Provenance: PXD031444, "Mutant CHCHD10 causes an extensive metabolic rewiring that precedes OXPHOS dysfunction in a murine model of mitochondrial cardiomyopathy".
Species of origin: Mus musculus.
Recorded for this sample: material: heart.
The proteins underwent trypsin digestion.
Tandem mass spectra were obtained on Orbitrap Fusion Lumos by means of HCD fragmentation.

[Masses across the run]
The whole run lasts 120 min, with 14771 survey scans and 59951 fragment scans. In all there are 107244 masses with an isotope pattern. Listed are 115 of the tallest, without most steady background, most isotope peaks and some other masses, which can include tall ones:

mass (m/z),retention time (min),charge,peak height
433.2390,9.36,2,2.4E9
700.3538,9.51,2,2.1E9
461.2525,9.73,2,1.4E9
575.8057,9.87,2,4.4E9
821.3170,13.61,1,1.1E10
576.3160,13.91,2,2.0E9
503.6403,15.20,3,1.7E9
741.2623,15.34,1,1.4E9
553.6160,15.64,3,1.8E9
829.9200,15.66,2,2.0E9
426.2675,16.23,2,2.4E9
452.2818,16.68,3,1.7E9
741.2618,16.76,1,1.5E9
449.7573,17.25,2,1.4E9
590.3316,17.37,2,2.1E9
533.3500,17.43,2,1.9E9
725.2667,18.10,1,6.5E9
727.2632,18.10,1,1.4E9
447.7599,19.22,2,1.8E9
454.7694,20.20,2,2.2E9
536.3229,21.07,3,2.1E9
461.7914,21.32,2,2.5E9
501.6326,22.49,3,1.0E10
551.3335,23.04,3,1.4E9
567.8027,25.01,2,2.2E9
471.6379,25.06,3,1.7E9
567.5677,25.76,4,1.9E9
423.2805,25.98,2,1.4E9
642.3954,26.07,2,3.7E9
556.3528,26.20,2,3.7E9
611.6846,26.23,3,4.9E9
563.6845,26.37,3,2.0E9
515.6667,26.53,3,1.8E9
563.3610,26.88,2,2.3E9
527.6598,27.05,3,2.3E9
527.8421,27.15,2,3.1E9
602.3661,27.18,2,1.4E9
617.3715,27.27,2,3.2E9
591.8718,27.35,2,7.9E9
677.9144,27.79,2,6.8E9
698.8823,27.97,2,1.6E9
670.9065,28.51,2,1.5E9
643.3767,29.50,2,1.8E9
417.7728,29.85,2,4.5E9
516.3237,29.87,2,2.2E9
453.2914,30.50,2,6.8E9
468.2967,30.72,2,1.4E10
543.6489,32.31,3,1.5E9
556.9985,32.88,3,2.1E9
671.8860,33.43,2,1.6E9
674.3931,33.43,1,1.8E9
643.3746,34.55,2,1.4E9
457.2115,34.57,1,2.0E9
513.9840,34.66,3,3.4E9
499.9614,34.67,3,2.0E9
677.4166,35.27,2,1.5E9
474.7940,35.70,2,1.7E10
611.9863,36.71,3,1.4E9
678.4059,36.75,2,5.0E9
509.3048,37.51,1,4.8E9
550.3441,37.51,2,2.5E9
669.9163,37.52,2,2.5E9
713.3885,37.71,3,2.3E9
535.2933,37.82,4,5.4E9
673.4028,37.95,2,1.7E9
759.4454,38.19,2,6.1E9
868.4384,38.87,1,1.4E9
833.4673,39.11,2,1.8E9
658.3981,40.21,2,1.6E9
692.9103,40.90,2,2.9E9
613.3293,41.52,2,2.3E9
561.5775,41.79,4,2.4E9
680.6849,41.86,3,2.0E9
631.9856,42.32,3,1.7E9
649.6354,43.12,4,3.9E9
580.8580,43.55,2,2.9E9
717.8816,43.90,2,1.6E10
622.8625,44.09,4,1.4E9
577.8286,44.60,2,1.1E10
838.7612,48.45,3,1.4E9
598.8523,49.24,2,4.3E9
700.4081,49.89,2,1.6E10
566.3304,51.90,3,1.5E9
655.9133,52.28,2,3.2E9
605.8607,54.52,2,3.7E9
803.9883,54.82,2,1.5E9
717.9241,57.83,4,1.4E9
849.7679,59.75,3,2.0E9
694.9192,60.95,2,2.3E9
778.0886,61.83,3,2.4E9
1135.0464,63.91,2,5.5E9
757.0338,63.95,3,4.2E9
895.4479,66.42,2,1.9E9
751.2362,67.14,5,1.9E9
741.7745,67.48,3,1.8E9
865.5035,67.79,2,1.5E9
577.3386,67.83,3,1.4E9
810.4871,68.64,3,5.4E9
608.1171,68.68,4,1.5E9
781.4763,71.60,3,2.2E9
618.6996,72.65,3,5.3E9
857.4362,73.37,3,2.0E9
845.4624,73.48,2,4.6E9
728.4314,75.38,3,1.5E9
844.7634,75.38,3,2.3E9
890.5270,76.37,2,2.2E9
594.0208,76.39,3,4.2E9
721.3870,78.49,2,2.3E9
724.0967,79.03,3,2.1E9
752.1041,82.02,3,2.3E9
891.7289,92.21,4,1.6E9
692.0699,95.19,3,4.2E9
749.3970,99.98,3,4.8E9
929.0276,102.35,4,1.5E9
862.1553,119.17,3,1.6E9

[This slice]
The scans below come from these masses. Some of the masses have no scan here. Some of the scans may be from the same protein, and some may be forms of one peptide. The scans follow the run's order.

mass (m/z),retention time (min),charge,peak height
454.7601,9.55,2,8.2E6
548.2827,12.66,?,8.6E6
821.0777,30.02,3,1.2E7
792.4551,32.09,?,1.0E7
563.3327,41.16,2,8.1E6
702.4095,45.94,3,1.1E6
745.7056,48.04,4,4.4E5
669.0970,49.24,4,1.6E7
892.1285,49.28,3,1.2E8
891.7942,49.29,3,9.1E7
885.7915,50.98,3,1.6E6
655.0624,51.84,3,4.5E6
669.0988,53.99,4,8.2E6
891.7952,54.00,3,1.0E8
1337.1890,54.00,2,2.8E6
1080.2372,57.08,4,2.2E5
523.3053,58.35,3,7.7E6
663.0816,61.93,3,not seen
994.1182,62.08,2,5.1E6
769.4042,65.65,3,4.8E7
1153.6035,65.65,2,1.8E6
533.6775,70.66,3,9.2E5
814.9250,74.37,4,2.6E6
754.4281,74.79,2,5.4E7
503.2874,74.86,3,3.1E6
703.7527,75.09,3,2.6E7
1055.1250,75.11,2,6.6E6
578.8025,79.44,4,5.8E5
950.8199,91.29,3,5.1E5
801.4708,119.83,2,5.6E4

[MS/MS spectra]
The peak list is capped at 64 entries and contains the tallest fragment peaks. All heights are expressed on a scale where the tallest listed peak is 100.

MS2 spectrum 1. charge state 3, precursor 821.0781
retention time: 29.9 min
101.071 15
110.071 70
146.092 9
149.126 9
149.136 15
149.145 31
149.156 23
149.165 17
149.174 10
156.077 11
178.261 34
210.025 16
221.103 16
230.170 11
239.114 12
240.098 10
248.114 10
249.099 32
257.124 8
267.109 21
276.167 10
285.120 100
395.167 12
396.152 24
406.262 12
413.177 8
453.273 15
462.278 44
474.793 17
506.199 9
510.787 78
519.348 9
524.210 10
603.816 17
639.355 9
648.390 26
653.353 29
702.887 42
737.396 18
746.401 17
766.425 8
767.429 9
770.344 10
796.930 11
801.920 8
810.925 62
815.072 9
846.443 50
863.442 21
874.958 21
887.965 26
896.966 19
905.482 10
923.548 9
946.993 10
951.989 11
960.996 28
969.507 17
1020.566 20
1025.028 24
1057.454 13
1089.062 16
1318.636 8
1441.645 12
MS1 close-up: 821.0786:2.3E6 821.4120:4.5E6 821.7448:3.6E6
Leading candidate: [TMTpro]-TIETRDGEVVSEATQQQHE
Estimated confidence: high, 99%
Peak annotations: y2 285.120 | b6^2 510.787 | immonium H 110.071 | b12^2 810.925 | b13^2 846.443 | b10^2 702.887 | b9^2 653.353 | b15^2 960.996 | b3 648.390 | b14-H2O^2 887.965 | b16^2 1025.028 | y3-NH3 396.152 | y2-H2O 267.109 | b6 1020.566 | b14^2 896.966 | b11-H2O^2 737.396 | b8^2 603.816 | b11^2 746.401 | b17^2 1089.062 | immonium Q 101.071 | b5^2 453.273 | y9 1057.454 | y3-H2O 395.167 | b1 406.262 | y13 1441.645 | b15-H2O^2 951.989 | y4-NH3 524.210 | y6 770.344 | b2 519.348 | precursor-H2O^3 815.072 | b12-H2O^2 801.920 | internal QQ 257.124 | y3 413.177

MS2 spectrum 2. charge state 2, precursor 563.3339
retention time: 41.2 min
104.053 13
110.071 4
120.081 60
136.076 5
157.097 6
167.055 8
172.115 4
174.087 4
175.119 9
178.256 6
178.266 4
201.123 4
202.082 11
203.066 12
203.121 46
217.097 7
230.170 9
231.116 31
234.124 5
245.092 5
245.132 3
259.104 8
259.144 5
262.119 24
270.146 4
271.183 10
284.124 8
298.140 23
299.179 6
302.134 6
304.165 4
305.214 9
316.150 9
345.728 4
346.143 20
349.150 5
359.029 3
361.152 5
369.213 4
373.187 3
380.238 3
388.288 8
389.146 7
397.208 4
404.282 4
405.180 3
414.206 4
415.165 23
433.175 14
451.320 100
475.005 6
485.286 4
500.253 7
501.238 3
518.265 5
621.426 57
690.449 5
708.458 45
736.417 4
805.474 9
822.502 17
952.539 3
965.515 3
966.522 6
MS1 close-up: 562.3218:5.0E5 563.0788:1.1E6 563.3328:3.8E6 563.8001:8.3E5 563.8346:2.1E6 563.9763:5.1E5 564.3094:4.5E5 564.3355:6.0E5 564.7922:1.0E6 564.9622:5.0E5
Leading candidate: GVFNSGLK[TMTpro]
Estimated confidence: high, 98%
Peak annotations: y1 451.320 | immonium F 120.081 | y3 621.426 | y4 708.458 | internal FN 262.119 | y5 822.502 | internal NS 202.082 | y5-NH3 805.474 | tag ion 305.214 | internal NSG 259.104 | b2 157.097 | internal FNS 349.150 | internal FN-CO 234.124 | y4-H2O 690.449 | b3 304.165 | y4-H2O^2 345.728 | y6^2 485.286 | internal NS-CO 174.087 | y6-NH3 952.539

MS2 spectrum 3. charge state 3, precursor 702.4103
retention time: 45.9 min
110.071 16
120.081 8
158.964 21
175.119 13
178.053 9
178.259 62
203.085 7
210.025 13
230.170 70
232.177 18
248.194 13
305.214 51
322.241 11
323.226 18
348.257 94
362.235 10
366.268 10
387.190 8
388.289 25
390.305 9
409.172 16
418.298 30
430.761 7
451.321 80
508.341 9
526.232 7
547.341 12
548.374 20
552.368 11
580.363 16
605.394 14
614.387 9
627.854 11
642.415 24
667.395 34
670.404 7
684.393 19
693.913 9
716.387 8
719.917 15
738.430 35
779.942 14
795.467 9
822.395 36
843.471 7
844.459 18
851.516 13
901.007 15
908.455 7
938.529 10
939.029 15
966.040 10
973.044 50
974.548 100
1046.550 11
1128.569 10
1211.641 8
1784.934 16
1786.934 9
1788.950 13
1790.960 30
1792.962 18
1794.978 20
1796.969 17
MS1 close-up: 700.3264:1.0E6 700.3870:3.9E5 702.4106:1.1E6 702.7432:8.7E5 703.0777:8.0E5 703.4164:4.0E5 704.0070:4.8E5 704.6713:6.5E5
Leading candidate: [TMTpro]-LEC[Carbamidomethyl]DK[TMTpro]LASEK[TMTpro]
Estimated confidence: high, 99%
Peak annotations: y1 451.321 | tag ion 305.214 | b4 822.395 | y4 738.430 | y3 667.395 | b1 418.298 | y6^2 642.415 | b6^2 684.393 | y9^2 844.459 | y2 580.363 | b7^2 719.917 | y8^2 779.942 | y5 851.516 | b2 547.341 | b5^2 627.854 | a1 390.305

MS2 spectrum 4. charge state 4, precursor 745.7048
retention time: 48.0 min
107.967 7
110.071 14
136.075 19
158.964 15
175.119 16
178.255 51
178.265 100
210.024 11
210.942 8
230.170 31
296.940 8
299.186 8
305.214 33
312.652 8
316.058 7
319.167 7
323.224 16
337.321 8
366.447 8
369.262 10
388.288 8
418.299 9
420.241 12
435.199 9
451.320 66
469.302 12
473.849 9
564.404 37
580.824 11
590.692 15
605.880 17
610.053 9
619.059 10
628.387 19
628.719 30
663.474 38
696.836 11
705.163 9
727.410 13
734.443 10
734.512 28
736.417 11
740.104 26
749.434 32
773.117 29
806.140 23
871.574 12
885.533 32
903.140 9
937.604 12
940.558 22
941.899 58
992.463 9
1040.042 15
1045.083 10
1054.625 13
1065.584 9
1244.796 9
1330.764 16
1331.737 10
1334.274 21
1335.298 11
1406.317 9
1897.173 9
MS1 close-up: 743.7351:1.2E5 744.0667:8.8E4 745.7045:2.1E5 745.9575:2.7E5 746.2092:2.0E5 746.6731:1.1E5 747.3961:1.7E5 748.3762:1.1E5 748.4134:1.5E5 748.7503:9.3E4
Leading candidate: [TMTpro]-K[TMTpro]AEVEGK[TMTpro]DLPEHAVLK[TMTpro]
Estimated confidence: high, 99%
Peak annotations: y1 451.320 | y3 663.474 | y2 564.404 | tag ion 305.214 | b12^3 749.434 | b8^2 885.533 | b9^3 iso1 628.719 | b13^3 773.117 | y4 734.512 | b14^3 806.140 | b9^3 628.387 | y8^2 605.880 | b8^3 590.692 | immonium H 110.071 | b3 937.604 | y5 871.574 | b3^2 469.302 | b1^2 369.262 | internal PEHA 435.199

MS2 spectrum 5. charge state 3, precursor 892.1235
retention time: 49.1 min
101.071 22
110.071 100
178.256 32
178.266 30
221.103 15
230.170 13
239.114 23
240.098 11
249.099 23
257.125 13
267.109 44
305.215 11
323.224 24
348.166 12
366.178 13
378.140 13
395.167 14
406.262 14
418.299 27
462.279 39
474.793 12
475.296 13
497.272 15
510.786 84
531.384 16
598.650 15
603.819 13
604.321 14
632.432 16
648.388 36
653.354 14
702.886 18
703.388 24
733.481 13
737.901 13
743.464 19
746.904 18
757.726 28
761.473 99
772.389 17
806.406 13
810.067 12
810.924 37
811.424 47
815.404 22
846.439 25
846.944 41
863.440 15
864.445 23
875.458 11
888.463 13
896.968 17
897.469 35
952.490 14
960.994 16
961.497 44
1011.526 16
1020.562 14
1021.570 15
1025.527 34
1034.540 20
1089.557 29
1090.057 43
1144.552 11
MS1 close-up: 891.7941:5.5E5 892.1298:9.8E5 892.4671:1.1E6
Relative to scan 1, this peptide measures about 213.14 Da heavier. Shared peaks include scan 1's b6^2, b8^2, b9^2, b10^2, b12^2, b13^2, b14^2 and b15^2.
Leading candidate: [TMTpro]-TIETRDGEVVSEATQQ[Deamidated]QHEVL
Estimated confidence: low, 50%
Alternative assignments: [TMTpro]-TIETRDGEVVSEATQQQ[Deamidated]HEVL (very low, 25%); [TMTpro]-TIETRDGEVVSEATQ[Deamidated]QQHEVL (very low, 20%)
The fragments leave the site open.
Peak annotations for the leading candidate: immonium H 110.071 | b6^2 510.786 | b12^2 iso1 811.424 | b17^2 iso1 1090.057 | b13^2 iso1 846.944 | b12^2 810.924 | b3 648.388 | b14^2 iso1 897.469 | b17^2 1089.557 | b13^2 846.439 | b10^2 iso1 703.388 | immonium Q 101.071 | b10^2 702.886 | b14^2 896.968 | b15^2 960.994 | y4 497.272 | b6 iso1 1021.570 | internal Q[Deamidated]QH 395.167 | b8^2 iso1 604.321 | b1 406.262 | b6 1020.562 | b9^2 653.354 | b15-NH3^2 952.490 | internal HEV 366.178 | b8^2 603.819 | internal HEV-H2O 348.166 | tag ion 305.215

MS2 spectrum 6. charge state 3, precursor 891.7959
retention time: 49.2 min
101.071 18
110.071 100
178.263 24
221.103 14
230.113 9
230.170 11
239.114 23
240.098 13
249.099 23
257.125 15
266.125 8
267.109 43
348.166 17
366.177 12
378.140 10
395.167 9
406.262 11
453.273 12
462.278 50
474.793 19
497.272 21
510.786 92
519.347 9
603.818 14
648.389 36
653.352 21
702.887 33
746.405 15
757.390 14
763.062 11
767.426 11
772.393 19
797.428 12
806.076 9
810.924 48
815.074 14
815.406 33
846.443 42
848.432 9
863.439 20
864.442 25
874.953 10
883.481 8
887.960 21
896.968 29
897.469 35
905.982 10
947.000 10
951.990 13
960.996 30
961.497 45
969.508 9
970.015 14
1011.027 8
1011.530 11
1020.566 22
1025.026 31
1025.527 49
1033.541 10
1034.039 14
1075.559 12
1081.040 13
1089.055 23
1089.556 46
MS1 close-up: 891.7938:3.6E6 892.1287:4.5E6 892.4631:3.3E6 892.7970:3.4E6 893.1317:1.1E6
Against scan 1, this peptide measures about 212.15 Da heavier. The peaks in common include that scan's b10^2, b11^2, b12^2, b13^2, b14^2, b15^2, b16^2 and b17^2. Shifted by that mass: that scan's y2 to 497.272 (y4 here).
Leading candidate: [TMTpro]-TIETRDGEVVSEATQQQHEVL
Estimated confidence: high, 99%
Peak annotations: immonium H 110.071 | b6^2 510.786 | b16^2 iso1 1025.527 | b12^2 810.924 | b17^2 iso1 1089.556 | b15^2 iso1 961.497 | internal HE 267.109 | b13^2 846.443 | b3 648.389 | b14^2 iso1 897.469 | b10^2 702.887 | b16^2 1025.026 | b15^2 960.996 | b14^2 896.968 | internal HE-H2O 249.099 | internal HE-CO 239.114 | b17^2 1089.055 | b6 1020.566 | y4 497.272 | b14-H2O^2 887.960 | b9^2 653.352 | y7-H2O 863.439 | immonium Q 101.071 | internal HEV-H2O 348.166 | internal QQ 257.125 | b11^2 746.405 | b8^2 603.818 | b15-H2O^2 951.990 | internal HEV 366.177 | b5^2 453.273 | b1 406.262 | internal QHE 395.167 | internal TQ 230.113 | b2 519.347 | internal QH 266.125

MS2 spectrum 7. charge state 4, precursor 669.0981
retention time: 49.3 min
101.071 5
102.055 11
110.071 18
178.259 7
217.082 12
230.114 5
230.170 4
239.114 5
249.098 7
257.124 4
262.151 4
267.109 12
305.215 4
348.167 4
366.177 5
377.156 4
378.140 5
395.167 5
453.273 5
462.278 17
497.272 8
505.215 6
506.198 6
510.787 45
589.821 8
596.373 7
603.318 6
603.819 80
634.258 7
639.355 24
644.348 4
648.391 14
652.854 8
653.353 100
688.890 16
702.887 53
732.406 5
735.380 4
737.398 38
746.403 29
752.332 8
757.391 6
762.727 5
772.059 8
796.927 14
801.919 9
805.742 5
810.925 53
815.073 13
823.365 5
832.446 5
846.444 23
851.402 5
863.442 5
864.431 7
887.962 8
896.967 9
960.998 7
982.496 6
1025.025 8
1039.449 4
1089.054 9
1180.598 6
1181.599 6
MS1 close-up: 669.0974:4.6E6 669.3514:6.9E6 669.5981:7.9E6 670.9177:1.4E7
The same neutral mass as scan 6, in a different charge state and at about the same time. The peaks in common include that scan's b11^2, b12^2, b13^2, b14^2, b15^2, b16^2, b17^2 and y4.
Leading candidate: [TMTpro]-TIETRDGEVVSEATQQQHEVL
Estimated confidence: high, 99%
Peak annotations: b9^2 653.353 | b8^2 603.819 | b12^2 810.925 | b10^2 702.887 | b6^2 510.787 | b11-H2O^2 737.398 | b11^2 746.403 | b13^2 846.444 | immonium H 110.071 | b3 648.391 | b19^3 815.073 | internal HE 267.109 | internal SE 217.082 | immonium E 102.055 | b17^2 1089.054 | b14^2 896.967 | b12-H2O^2 801.919 | y4 497.272 | b14-H2O^2 887.962 | b18^3 772.059 | b16^2 1025.025 | internal HE-H2O 249.098 | b15^2 960.998 | y8 982.496 | internal QHE 395.167 | internal HE-CO 239.114 | b5^2 453.273 | immonium Q 101.071 | y7-H2O 863.442 | internal HEV 366.177 | internal TQ 230.114 | tag ion 305.215 | internal QQ 257.124 | b9-H2O^2 644.348 | y6-H2O 735.380 | internal HEV-H2O 348.167 | internal QHE-H2O 377.156

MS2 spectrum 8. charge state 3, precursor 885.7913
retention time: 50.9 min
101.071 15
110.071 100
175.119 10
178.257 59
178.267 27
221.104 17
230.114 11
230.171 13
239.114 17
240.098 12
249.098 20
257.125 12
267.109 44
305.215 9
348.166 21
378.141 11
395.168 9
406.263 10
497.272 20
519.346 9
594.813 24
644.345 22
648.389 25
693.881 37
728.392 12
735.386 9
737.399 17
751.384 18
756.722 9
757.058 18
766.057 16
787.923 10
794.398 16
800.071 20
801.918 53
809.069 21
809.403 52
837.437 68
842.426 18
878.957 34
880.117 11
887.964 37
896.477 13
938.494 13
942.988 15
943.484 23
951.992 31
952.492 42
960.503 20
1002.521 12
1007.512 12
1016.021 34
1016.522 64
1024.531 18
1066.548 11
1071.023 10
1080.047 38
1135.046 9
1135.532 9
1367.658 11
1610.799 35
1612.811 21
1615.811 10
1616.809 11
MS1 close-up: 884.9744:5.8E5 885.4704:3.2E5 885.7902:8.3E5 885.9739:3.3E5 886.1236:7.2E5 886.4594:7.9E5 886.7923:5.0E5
Leading candidate: [TMTpro]-TIETRD[Dehydrated]GEVVSEATQQQHEVL
Estimated confidence: very low, 35%
Alternative assignments: [TMTpro]-TIET[Dehydrated]RDGEVVSEATQQQHEVL (very low, 30%); [TMTpro]-TIETRDGE[Dehydrated]VVSEATQQQHEVL (very low, 25%)
The fragments leave the site open.
Peak annotations for the leading candidate: immonium H 110.071 | b13^2 837.437 | b16^2 iso1 1016.522 | b12^2 801.918 | internal HE 267.109 | b15^2 iso1 952.492 | b17^2 1080.047 | b10^2 693.881 | b14^2 887.964 | b14-H2O^2 878.957 | b16^2 1016.021 | b15^2 951.992 | b3 648.389 | b8^2 594.813 | b15-NH3^2 943.484 | b9^2 644.345 | y4 497.272 | internal HE-H2O 249.098 | b11^2 737.399 | internal HE-CO 239.114 | immonium Q 101.071 | b15-H2O^2 942.988 | b16-NH3^2 1007.512 | internal QQ 257.125 | b11-H2O^2 728.392 | internal TQ 230.114 | precursor-NH3^3 880.117 | b1 406.263 | y6-H2O 735.386 | internal QHE 395.168 | b2 519.346 | tag ion 305.215

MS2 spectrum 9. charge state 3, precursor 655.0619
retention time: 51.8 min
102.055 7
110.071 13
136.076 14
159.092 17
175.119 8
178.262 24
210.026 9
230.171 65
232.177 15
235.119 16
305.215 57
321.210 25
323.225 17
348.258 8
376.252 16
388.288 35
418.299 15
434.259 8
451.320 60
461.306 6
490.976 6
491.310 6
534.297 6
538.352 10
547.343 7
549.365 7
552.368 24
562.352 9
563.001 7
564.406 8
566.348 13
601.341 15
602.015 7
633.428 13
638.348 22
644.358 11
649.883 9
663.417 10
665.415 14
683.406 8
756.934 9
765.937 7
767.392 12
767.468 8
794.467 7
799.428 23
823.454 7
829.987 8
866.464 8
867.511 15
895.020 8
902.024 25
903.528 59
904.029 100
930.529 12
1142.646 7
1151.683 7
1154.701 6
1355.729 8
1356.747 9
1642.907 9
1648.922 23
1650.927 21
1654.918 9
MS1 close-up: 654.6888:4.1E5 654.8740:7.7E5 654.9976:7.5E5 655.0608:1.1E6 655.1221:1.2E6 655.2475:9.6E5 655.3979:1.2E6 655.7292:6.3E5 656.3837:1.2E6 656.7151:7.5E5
Leading candidate: [TMTpro]-AFDEVK[TMTpro]VDK[TMTpro]
Estimated confidence: high, 99%
Peak annotations: y1 451.320 | tag ion 305.215 | b3 638.348 | b1 376.252 | y3 665.415 | y2 566.348 | b4 767.392 | y6^2 663.417 | b6^2 649.883 | b8^2 756.934 | b5 866.464 | a1 348.258 | y8^2 794.467 | immonium E 102.055 | y4^2 549.365

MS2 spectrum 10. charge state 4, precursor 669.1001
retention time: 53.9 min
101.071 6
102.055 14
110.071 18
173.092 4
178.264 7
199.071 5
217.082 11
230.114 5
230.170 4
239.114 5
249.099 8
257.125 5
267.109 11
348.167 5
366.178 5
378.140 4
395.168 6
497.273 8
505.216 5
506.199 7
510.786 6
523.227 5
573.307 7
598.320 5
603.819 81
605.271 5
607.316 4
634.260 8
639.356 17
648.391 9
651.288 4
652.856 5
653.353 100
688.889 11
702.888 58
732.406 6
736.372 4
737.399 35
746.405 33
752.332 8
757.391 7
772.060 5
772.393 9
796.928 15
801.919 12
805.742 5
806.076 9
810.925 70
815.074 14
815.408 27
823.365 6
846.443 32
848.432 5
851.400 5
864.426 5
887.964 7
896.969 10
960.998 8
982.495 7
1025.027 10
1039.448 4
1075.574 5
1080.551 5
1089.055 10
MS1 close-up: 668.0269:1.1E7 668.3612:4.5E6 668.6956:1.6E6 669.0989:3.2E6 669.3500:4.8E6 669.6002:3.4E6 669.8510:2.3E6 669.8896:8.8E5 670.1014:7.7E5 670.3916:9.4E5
Same neutral mass as scan 6, at another charge, but 5 min later. The peaks in common include that scan's b11^2, b12^2, b13^2, b14^2, b15^2, b16^2, b17^2 and y4.
Leading candidate: [TMTpro]-TIETRDGEVVSEATQQQHEVL
Estimated confidence: high, 99%
Peak annotations: b9^2 653.353 | b8^2 603.819 | b12^2 810.925 | b10^2 702.888 | b11-H2O^2 737.399 | b11^2 746.405 | b13^2 846.443 | b19^3 iso1 815.408 | immonium H 110.071 | immonium E 102.055 | b19^3 815.074 | b12-H2O^2 801.919 | internal SE 217.082 | internal HE 267.109 | b14^2 896.969 | b17^2 1089.055 | b16^2 1025.027 | b3 648.391 | b18^3 iso1 772.393 | y4 497.273 | b15^2 960.998 | internal HE-H2O 249.099 | b14-H2O^2 887.964 | y8 982.495 | immonium Q 101.071 | b6^2 510.786 | internal QHE 395.168 | y7-NH3 864.426 | internal QQHE 523.227 | internal TQ 230.114 | b18^3 772.060 | internal QQ 257.125 | internal SE-H2O 199.071 | internal HEV-H2O 348.167 | internal HEV 366.178 | internal HE-CO 239.114 | b17-NH3^2 1080.551 | internal AT 173.092 | y5-H2O 607.316

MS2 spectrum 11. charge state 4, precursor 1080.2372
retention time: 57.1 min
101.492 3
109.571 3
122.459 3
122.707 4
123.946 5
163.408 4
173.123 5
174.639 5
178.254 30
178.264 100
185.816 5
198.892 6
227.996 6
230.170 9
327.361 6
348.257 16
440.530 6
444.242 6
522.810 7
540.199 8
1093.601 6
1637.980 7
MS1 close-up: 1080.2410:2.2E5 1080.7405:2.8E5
Leading candidate: no confident match

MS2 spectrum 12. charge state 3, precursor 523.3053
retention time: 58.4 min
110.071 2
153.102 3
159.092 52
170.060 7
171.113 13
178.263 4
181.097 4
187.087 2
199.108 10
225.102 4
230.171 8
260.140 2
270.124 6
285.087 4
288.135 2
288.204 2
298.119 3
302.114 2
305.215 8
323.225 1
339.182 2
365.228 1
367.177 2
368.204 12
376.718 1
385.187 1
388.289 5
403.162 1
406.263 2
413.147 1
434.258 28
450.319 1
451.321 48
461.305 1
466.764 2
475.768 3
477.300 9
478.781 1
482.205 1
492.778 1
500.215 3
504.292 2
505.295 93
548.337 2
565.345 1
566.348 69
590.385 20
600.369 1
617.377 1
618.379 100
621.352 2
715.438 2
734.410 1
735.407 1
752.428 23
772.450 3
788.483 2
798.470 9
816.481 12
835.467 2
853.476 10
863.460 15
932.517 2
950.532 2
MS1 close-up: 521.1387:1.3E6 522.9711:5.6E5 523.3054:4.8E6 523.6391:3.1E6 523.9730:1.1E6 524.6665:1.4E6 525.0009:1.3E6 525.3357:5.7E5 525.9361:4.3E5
Leading candidate: [TMTpro]-EALPTWDK[TMTpro]
Estimated confidence: high, 99%
Peak annotations: b3 618.379 | b2 505.295 | y2 566.348 | immonium W 159.092 | y1 451.321 | b1 434.258 | y3 752.428 | a3 590.385 | internal PT-CO 171.113 | b5 816.481 | y3-NH3^2 368.204 | y4 853.476 | internal PT 199.108 | b5-H2O 798.470 | a2 477.300 | tag ion 305.215 | internal TW-H2O 270.124 | internal PT-H2O 181.097 | y5^2 475.768 | internal PTWD 500.215 | y5-H2O 932.517 | a1 406.263 | a5 788.483 | y4-H2O 835.467 | y5 950.532 | internal PTW-H2O 367.177 | internal TW-CO 260.140 | internal TW 288.135 | b4 715.438 | internal WD 302.114 | y5-H2O^2 466.764 | y2-H2O 548.337 | b3-H2O 600.369 | internal PTW 385.187 | y3-NH3 735.407 | internal TWD 403.162 | y3-H2O 734.410 | y3^2 376.718

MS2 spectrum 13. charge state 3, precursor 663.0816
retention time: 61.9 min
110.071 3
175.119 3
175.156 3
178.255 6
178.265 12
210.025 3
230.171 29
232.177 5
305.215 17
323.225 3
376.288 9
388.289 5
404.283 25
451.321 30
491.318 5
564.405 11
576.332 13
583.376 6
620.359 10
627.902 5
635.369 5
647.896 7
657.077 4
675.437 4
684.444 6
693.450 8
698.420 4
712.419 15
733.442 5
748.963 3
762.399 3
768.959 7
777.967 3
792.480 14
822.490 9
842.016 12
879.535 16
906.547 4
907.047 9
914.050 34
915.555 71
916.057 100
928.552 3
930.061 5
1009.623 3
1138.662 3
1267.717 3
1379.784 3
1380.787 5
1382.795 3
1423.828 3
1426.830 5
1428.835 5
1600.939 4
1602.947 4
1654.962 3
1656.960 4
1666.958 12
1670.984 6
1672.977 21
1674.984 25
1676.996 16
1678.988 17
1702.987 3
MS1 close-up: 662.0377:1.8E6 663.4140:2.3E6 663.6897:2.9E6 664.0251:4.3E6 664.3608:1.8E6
Leading candidate: [TMTpro]-VSELK[TMTpro]EELK[TMTpro]
Estimated confidence: high, 99%
Peak annotations: y1 451.321 | b1 404.283 | tag ion 305.215 | b7^2 712.419 | y8^2 792.480 | y2 564.405 | b3 620.359 | y4 822.490 | a1 376.288 | y3 693.450 | b6^2 647.896 | b8^2 768.959 | b5^2 583.376 | y6^2 684.444 | y5^2 627.902 | b4 733.442 | b2 491.318 | precursor-H2O^3 657.077 | y3-H2O 675.437 | b7 1423.828 | y7^2 748.963

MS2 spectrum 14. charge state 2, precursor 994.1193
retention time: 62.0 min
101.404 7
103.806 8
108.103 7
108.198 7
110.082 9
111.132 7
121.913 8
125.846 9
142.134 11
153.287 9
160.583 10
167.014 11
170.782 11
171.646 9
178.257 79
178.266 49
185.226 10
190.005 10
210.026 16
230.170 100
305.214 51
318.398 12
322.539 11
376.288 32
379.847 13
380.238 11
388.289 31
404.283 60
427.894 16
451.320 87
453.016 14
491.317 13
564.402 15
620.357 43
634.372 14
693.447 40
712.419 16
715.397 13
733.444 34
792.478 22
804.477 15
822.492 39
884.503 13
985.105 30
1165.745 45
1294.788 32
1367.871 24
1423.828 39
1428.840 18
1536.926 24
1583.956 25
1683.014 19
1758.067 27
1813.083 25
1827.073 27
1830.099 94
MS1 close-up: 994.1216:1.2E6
Same neutral mass as scan 13, in a different charge state and at about the same time. Shared peaks include that scan's b4, b7, b7^2, y1, y2, y3, y4 and y8^2.
Leading candidate: [TMTpro]-VSELK[TMTpro]EELK[TMTpro]
Estimated confidence: high, 99%
Peak annotations: y1 451.320 | b1 404.283 | tag ion 305.214 | b5 1165.745 | b3 620.357 | y3 693.447 | y4 822.492 | b7 1423.828 | b4 733.444 | b6 1294.788 | a1 376.288 | precursor-H2O^2 985.105 | y8 1583.956 | y6 1367.871 | b8 1536.926 | y8^2 792.478 | b7^2 712.419 | y4-H2O 804.477 | y2 564.402 | b2 491.317

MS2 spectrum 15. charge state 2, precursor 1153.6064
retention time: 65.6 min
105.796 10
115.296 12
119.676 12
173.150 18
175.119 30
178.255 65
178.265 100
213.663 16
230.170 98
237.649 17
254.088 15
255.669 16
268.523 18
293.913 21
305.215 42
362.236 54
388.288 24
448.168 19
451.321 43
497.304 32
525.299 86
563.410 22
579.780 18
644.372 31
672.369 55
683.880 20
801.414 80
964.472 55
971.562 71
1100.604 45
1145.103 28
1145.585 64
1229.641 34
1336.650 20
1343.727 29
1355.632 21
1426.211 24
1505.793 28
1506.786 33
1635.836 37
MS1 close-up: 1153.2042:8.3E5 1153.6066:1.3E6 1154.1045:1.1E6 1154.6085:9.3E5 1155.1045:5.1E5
Leading candidate: [TMTpro]-GYFEYIEENK[TMTpro]YSR
Estimated confidence: high, 99%
Peak annotations: b2 525.299 | b4 801.414 | y5 971.562 | b3 672.369 | b5 964.472 | b1 362.236 | y6 1100.604 | tag ion 305.215 | y7 1229.641 | y9 iso1 1506.786 | a2 497.304 | a3 644.372 | y1 175.119 | y9 1505.793

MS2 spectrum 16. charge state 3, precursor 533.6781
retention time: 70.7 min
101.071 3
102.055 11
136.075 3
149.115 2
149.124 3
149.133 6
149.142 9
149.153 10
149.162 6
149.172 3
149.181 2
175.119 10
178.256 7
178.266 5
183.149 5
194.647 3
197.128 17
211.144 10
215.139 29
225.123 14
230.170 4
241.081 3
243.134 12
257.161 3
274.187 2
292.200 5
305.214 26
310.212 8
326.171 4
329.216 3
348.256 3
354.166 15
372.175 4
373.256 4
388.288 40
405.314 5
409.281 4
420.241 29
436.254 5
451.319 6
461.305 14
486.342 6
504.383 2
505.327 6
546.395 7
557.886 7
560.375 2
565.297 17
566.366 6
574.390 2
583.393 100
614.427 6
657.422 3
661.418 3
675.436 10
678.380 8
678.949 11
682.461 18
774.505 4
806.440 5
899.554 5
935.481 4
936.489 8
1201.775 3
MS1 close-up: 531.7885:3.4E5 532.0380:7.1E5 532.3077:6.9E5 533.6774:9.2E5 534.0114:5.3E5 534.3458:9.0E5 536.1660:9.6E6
Leading candidate: ELELK[TMTpro]VPLVVR
Estimated confidence: high, 99%
Peak annotations: y5 583.393 | a2 215.139 | tag ion 305.214 | y6 682.461 | internal VP 197.128 | b3-H2O 354.166 | b2-H2O 225.123 | b2 243.134 | y9^2 678.949 | a1 102.055 | internal ELK[TMTpro] 675.436 | y1 175.119 | internal PL 211.144 | internal VPL 310.212 | y7^2 557.886 | internal LK[TMTpro] 546.395 | y4 486.342 | y8^2 614.427 | y5-NH3 566.366 | b5-H2O 899.554 | internal PL-CO 183.149 | y5^2 292.200 | y3 373.256 | internal VPLV 409.281 | b3 372.175 | internal ELK[TMTpro]V 774.505 | internal ELK[TMTpro]-H2O 657.422 | y2-NH3 257.161 | y2 274.187

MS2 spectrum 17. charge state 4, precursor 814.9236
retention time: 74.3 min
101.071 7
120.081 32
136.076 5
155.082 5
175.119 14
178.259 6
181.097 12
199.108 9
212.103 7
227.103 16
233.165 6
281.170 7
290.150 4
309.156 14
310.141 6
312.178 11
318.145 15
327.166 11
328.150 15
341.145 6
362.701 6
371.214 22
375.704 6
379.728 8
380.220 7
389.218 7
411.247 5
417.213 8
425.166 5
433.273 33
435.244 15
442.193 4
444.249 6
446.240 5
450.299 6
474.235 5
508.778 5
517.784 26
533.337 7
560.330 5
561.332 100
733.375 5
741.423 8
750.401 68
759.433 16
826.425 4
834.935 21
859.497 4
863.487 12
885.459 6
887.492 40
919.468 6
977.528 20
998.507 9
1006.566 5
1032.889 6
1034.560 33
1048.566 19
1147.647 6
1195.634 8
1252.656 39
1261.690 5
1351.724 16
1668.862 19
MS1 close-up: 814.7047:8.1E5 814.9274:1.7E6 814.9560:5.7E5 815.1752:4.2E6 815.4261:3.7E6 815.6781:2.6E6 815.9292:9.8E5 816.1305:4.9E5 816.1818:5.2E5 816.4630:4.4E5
Leading candidate: [TMTpro]-QQPTQFINPETPGYVGFANLPNQVHR
Estimated confidence: high, 99%
Peak annotations: b2 561.332 | y6 750.401 | b5 887.492 | y11 1252.656 | b6 1034.560 | b1 433.273 | immonium F 120.081 | y15^2 834.935 | y8 977.528 | y9 1048.566 | y15 1668.862 | y12 1351.724 | internal PE 227.103 | b4 759.433 | internal PET 328.150 | internal PGY 318.145 | y1 175.119 | internal QPT-H2O 309.156 | internal PT-H2O 181.097 | y7 863.487 | internal QPT 327.166 | y2 312.178 | internal PT 199.108 | y18^2 998.507 | b4-H2O 741.423 | y10 1195.634 | internal PGYV 417.213 | internal QFI 389.218 | a2 533.337 | internal NP 212.103 | immonium Q 101.071 | y16^2 885.459 | b7 1147.647 | y6^2 375.704 | internal NPE 341.145 | internal PET-H2O 310.141 | y6-NH3 733.375 | b8 1261.690 | internal PG 155.082 | internal PTQF 474.235 | y3 411.247 | immonium Y 136.076 | a6 1006.566 | internal FANL 446.240 | y15-NH3^2 826.425 | a5 859.497 | internal NPET 442.193

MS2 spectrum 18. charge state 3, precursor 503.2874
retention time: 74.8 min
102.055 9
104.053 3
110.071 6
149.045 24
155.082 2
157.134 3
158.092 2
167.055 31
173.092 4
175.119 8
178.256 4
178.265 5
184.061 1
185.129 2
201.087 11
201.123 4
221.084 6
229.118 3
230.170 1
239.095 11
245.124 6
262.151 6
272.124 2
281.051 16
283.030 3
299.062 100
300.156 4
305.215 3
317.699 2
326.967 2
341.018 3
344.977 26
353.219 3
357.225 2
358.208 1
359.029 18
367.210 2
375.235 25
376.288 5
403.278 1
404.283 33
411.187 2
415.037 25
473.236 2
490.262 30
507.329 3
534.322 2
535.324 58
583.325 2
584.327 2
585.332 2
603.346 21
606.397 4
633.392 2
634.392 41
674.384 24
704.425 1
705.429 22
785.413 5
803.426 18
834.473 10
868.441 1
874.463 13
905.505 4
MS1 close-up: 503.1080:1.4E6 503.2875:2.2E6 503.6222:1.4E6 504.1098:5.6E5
Leading candidate: [TMTpro]-VMVAEALDISR
Estimated confidence: high, 99%
Peak annotations: b2 535.324 | b3 634.392 | b1 404.283 | y4 490.262 | y3 375.235 | y6 674.384 | b4 705.429 | y5 603.346 | y7 803.426 | y8 874.463 | internal AE 201.087 | b5 834.473 | immonium E 102.055 | y1 175.119 | y2 262.151 | y2-NH3 245.124 | a1 376.288 | y7-H2O 785.413 | internal AE-CO 173.092 | b6 905.505 | internal IS 201.123 | a3 606.397 | internal VAE 300.156 | internal AL-CO 157.134 | internal LD 229.118 | a2 507.329 | immonium M 104.053 | tag ion 305.215 | y5-H2O 585.332 | y4-NH3 473.236 | y1-NH3 158.092 | y3-H2O 357.225 | internal AL 185.129 | internal AEA 272.124 | y3-NH3 358.208

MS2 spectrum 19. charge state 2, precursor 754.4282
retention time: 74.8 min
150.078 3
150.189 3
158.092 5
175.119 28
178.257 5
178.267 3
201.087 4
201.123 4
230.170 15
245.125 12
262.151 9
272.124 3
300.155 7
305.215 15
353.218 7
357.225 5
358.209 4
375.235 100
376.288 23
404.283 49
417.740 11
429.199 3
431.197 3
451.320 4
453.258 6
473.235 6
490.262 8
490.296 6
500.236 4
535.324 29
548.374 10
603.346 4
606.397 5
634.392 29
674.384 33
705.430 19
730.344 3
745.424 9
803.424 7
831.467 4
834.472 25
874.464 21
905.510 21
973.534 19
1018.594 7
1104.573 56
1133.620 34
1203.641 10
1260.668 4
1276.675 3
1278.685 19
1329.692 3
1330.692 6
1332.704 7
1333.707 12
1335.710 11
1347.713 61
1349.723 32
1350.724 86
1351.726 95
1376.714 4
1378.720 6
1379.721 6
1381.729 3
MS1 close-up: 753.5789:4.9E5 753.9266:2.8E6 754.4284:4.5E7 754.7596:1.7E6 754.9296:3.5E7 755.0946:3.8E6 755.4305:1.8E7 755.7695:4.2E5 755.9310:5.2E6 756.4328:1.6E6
The same neutral mass as scan 18, at another charge and at about the same time. Shared peaks include that scan's y1, y2, y3, y4, y5, y6, y7 and y8.
Leading candidate: [TMTpro]-VMVAEALDISR
Estimated confidence: high, 99%
Peak annotations: y3 375.235 | y10 1104.573 | b1 404.283 | b8 1133.620 | y6 674.384 | b3 634.392 | b2 535.324 | y1 175.119 | b5 834.472 | a1 376.288 | b6 905.510 | y8 874.464 | b4 705.430 | y9 973.534 | tag ion 305.215 | y2-NH3 245.125 | precursor-H2O^2 745.424 | y2 262.151 | y4 490.262 | y7 803.424 | internal VAE 300.155 | b7 1018.594 | y4-NH3 473.235 | y1-NH3 158.092 | a3 606.397 | y3-H2O 357.225 | internal AE 201.087 | y5 603.346 | y3-NH3 358.209 | internal IS 201.123 | internal AEA 272.124 | internal EALD 429.199 | internal MVAE 431.197

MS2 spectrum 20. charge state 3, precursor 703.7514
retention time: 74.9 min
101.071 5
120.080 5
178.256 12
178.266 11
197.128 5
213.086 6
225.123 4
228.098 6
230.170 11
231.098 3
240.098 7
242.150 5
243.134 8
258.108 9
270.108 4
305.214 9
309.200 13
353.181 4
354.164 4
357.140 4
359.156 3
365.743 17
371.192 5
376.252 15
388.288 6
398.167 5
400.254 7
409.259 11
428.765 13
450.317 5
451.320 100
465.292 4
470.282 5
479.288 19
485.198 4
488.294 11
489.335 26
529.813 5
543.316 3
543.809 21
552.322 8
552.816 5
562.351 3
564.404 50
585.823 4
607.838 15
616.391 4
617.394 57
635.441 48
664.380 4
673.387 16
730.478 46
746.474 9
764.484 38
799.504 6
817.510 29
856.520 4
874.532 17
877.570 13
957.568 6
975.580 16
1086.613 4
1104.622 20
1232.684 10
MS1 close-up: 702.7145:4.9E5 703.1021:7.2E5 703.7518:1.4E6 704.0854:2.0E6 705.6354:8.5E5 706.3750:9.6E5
Leading candidate: [TMTpro]-AIQLSGTEQLEALK[TMTpro]
Estimated confidence: high, 99%
Peak annotations: y1 451.320 | b3 617.394 | y2 564.404 | y3 635.441 | b4 730.478 | y4 764.484 | b5 817.510 | b2 489.335 | b8 1104.622 | b6 874.532 | b7 975.580 | b1 376.252 | y5 877.570 | b9 1232.684 | internal EQ 258.108 | y4-H2O 746.474 | tag ion 305.214 | internal LE 243.134 | internal EQ-H2O 240.098 | b5-H2O 799.504 | b7-H2O 957.568 | internal TE-H2O 213.086 | immonium Q 101.071 | internal EQL 371.192 | internal IQ 242.150 | b8-H2O 1086.613 | internal LE-H2O 225.123 | b6-H2O 856.520 | internal EQL-H2O 353.181 | internal TEQ 359.156 | internal TE 231.098

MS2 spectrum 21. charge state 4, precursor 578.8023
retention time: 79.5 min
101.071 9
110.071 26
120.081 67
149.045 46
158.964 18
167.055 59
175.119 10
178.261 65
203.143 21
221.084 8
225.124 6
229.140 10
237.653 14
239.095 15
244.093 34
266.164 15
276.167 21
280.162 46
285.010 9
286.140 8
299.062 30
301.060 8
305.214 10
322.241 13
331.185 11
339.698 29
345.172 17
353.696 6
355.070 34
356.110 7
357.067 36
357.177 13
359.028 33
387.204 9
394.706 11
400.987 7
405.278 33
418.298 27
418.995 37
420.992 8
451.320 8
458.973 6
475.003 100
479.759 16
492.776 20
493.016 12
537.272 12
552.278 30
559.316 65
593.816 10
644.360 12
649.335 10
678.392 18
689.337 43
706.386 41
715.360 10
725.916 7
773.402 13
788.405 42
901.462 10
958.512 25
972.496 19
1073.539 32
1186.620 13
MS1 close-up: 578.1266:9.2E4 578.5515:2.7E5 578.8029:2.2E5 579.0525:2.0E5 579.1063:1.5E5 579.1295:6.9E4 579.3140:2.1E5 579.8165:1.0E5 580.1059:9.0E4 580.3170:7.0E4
Leading candidate: [TMTpro]-M[Oxidation]NGFIDQIDGIVHFETR
Estimated confidence: fairly high, 90%
Peak annotations: immonium F 120.081 | b3-CH4SO 559.316 | y5 689.337 | y6 788.405 | b4-CH4SO 706.386 | y9 1073.539 | y4 552.278 | immonium H 110.071 | y8 958.512 | y2 276.167 | y5^2 345.172 | y8^2 479.759 | internal IDQ 357.177 | y10 1186.620 | y9^2 537.272 | y6^2 394.706 | y10^2 593.816 | y11-NH3^2 649.335 | y12^2 715.360 | tag ion 305.214 | y1 175.119 | immonium Q 101.071 | internal IDG 286.140

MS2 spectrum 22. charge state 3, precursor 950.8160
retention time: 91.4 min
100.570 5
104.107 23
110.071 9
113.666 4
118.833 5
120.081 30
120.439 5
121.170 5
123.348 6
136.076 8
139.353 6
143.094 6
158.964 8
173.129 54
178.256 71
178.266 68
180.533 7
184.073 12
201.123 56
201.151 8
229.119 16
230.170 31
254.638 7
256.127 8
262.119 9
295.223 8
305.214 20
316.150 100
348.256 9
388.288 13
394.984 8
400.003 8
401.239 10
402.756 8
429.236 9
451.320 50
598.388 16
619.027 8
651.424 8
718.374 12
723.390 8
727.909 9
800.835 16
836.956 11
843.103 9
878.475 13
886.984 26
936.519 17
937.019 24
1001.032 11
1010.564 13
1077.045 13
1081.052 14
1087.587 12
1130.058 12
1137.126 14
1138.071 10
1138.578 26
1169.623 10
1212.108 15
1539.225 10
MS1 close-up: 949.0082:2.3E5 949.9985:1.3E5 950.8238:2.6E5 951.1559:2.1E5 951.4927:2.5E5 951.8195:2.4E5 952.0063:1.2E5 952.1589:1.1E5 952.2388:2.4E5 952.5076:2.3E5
Leading candidate: SLDLFNC[Carbamidomethyl]EVTNLNAYRENVFK[TMTpro]
Estimated confidence: high, 99%
Peak annotations: b3 316.150 | b2 201.123 | a2 173.129 | y1 451.320 | immonium F 120.081 | y12^2 886.984 | y13^2 iso1 937.019 | tag ion 305.214 | y13^2 936.519 | y2 598.388 | y15^2 1081.052 | y12-NH3^2 878.475 | y14^2 1001.032 | a4 401.239 | y16^2 1138.071 | b4 429.236 | immonium Y 136.076

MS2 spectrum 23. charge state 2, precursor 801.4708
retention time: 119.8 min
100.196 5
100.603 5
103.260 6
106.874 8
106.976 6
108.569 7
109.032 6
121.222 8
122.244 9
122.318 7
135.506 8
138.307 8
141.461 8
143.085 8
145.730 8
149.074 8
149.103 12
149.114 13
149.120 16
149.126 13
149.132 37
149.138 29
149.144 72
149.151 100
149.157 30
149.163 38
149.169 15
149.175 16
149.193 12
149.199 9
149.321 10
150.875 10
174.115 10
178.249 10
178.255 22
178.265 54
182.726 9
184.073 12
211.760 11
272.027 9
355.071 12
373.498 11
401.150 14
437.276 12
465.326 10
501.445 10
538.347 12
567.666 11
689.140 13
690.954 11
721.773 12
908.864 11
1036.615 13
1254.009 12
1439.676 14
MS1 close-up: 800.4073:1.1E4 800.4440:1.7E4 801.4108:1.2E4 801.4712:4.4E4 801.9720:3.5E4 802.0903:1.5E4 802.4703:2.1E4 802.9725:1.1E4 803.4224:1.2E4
Leading candidate: unidentified

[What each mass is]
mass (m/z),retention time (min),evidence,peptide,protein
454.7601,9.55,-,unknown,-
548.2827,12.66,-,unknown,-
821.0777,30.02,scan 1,[TMTpro]-TIETRDGEVVSEATQQQHE,Des
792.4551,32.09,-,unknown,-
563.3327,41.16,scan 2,GVFNSGLK[TMTpro],Suclg2
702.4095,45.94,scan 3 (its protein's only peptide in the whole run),[TMTpro]-LEC[Carbamidomethyl]DK[TMTpro]LASEK[TMTpro],Tle5 (rests on one peptide)
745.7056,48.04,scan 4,[TMTpro]-K[TMTpro]AEVEGK[TMTpro]DLPEHAVLK[TMTpro],Hnrnpu
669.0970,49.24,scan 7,[TMTpro]-TIETRDGEVVSEATQQQHEVL,Des
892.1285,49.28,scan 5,[TMTpro]-TIETRDGEVVSEATQQ[Deamidated]QHEVL (site uncertain),Des
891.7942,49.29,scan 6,[TMTpro]-TIETRDGEVVSEATQQQHEVL,Des
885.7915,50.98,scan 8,[TMTpro]-TIETRD[Dehydrated]GEVVSEATQQQHEVL (site uncertain),Des
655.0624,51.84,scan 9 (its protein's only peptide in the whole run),[TMTpro]-AFDEVK[TMTpro]VDK[TMTpro],Plekho2 (rests on one peptide)
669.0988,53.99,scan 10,[TMTpro]-TIETRDGEVVSEATQQQHEVL,Des
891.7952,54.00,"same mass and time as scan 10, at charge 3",[TMTpro]-TIETRDGEVVSEATQQQHEVL,Des
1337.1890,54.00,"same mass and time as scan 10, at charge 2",[TMTpro]-TIETRDGEVVSEATQQQHEVL,Des
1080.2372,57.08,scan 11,unknown,-
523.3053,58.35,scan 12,[TMTpro]-EALPTWDK[TMTpro],Cops4
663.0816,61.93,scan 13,[TMTpro]-VSELK[TMTpro]EELK[TMTpro],Hnrnpu
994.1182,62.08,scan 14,[TMTpro]-VSELK[TMTpro]EELK[TMTpro],Hnrnpu
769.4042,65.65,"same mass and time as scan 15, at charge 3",[TMTpro]-GYFEYIEENK[TMTpro]YSR,Hnrnpu
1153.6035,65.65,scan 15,[TMTpro]-GYFEYIEENK[TMTpro]YSR,Hnrnpu
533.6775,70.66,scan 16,ELELK[TMTpro]VPLVVR,Suclg2
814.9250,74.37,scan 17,[TMTpro]-QQPTQFINPETPGYVGFANLPNQVHR,Septin2
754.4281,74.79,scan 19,[TMTpro]-VMVAEALDISR,Suclg2
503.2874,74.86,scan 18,[TMTpro]-VMVAEALDISR,Suclg2
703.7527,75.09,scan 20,[TMTpro]-AIQLSGTEQLEALK[TMTpro],Cops4
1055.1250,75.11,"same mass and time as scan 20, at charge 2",[TMTpro]-AIQLSGTEQLEALK[TMTpro],Cops4
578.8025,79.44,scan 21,[TMTpro]-M[Oxidation]NGFIDQIDGIVHFETR,Cops4
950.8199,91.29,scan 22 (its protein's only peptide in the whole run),SLDLFNC[Carbamidomethyl]EVTNLNAYRENVFK[TMTpro],Anp32a (rests on one peptide)
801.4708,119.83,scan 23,unknown,-

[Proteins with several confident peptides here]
- Scans 1, 5, 6, 7, 8 and 10: 2 peptides of Desmin (Des, P31001). These scans cover residues 449-469 of its 469 residues.
- Scans 2, 16, 18 and 19: 3 peptides of Succinate--CoA ligase [GDP-forming] subunit beta, mitochondrial (Suclg2, Q9Z2I8). These scans cover residues 95-102, 141-151 and 383-393 of its 433 residues.
- Scans 4, 13, 14 and 15: 3 peptides of Heterogeneous nuclear ribonucleoprotein U (Hnrnpu, Q8VEK3). These scans cover residues 13-21, 232-244 and 596-611 of its 800 residues.
- Scans 12, 20 and 21: 3 peptides of COP9 signalosome complex subunit 4 (Cops4, O88544). These scans cover residues 33-46 and 348-372 of its 406 residues.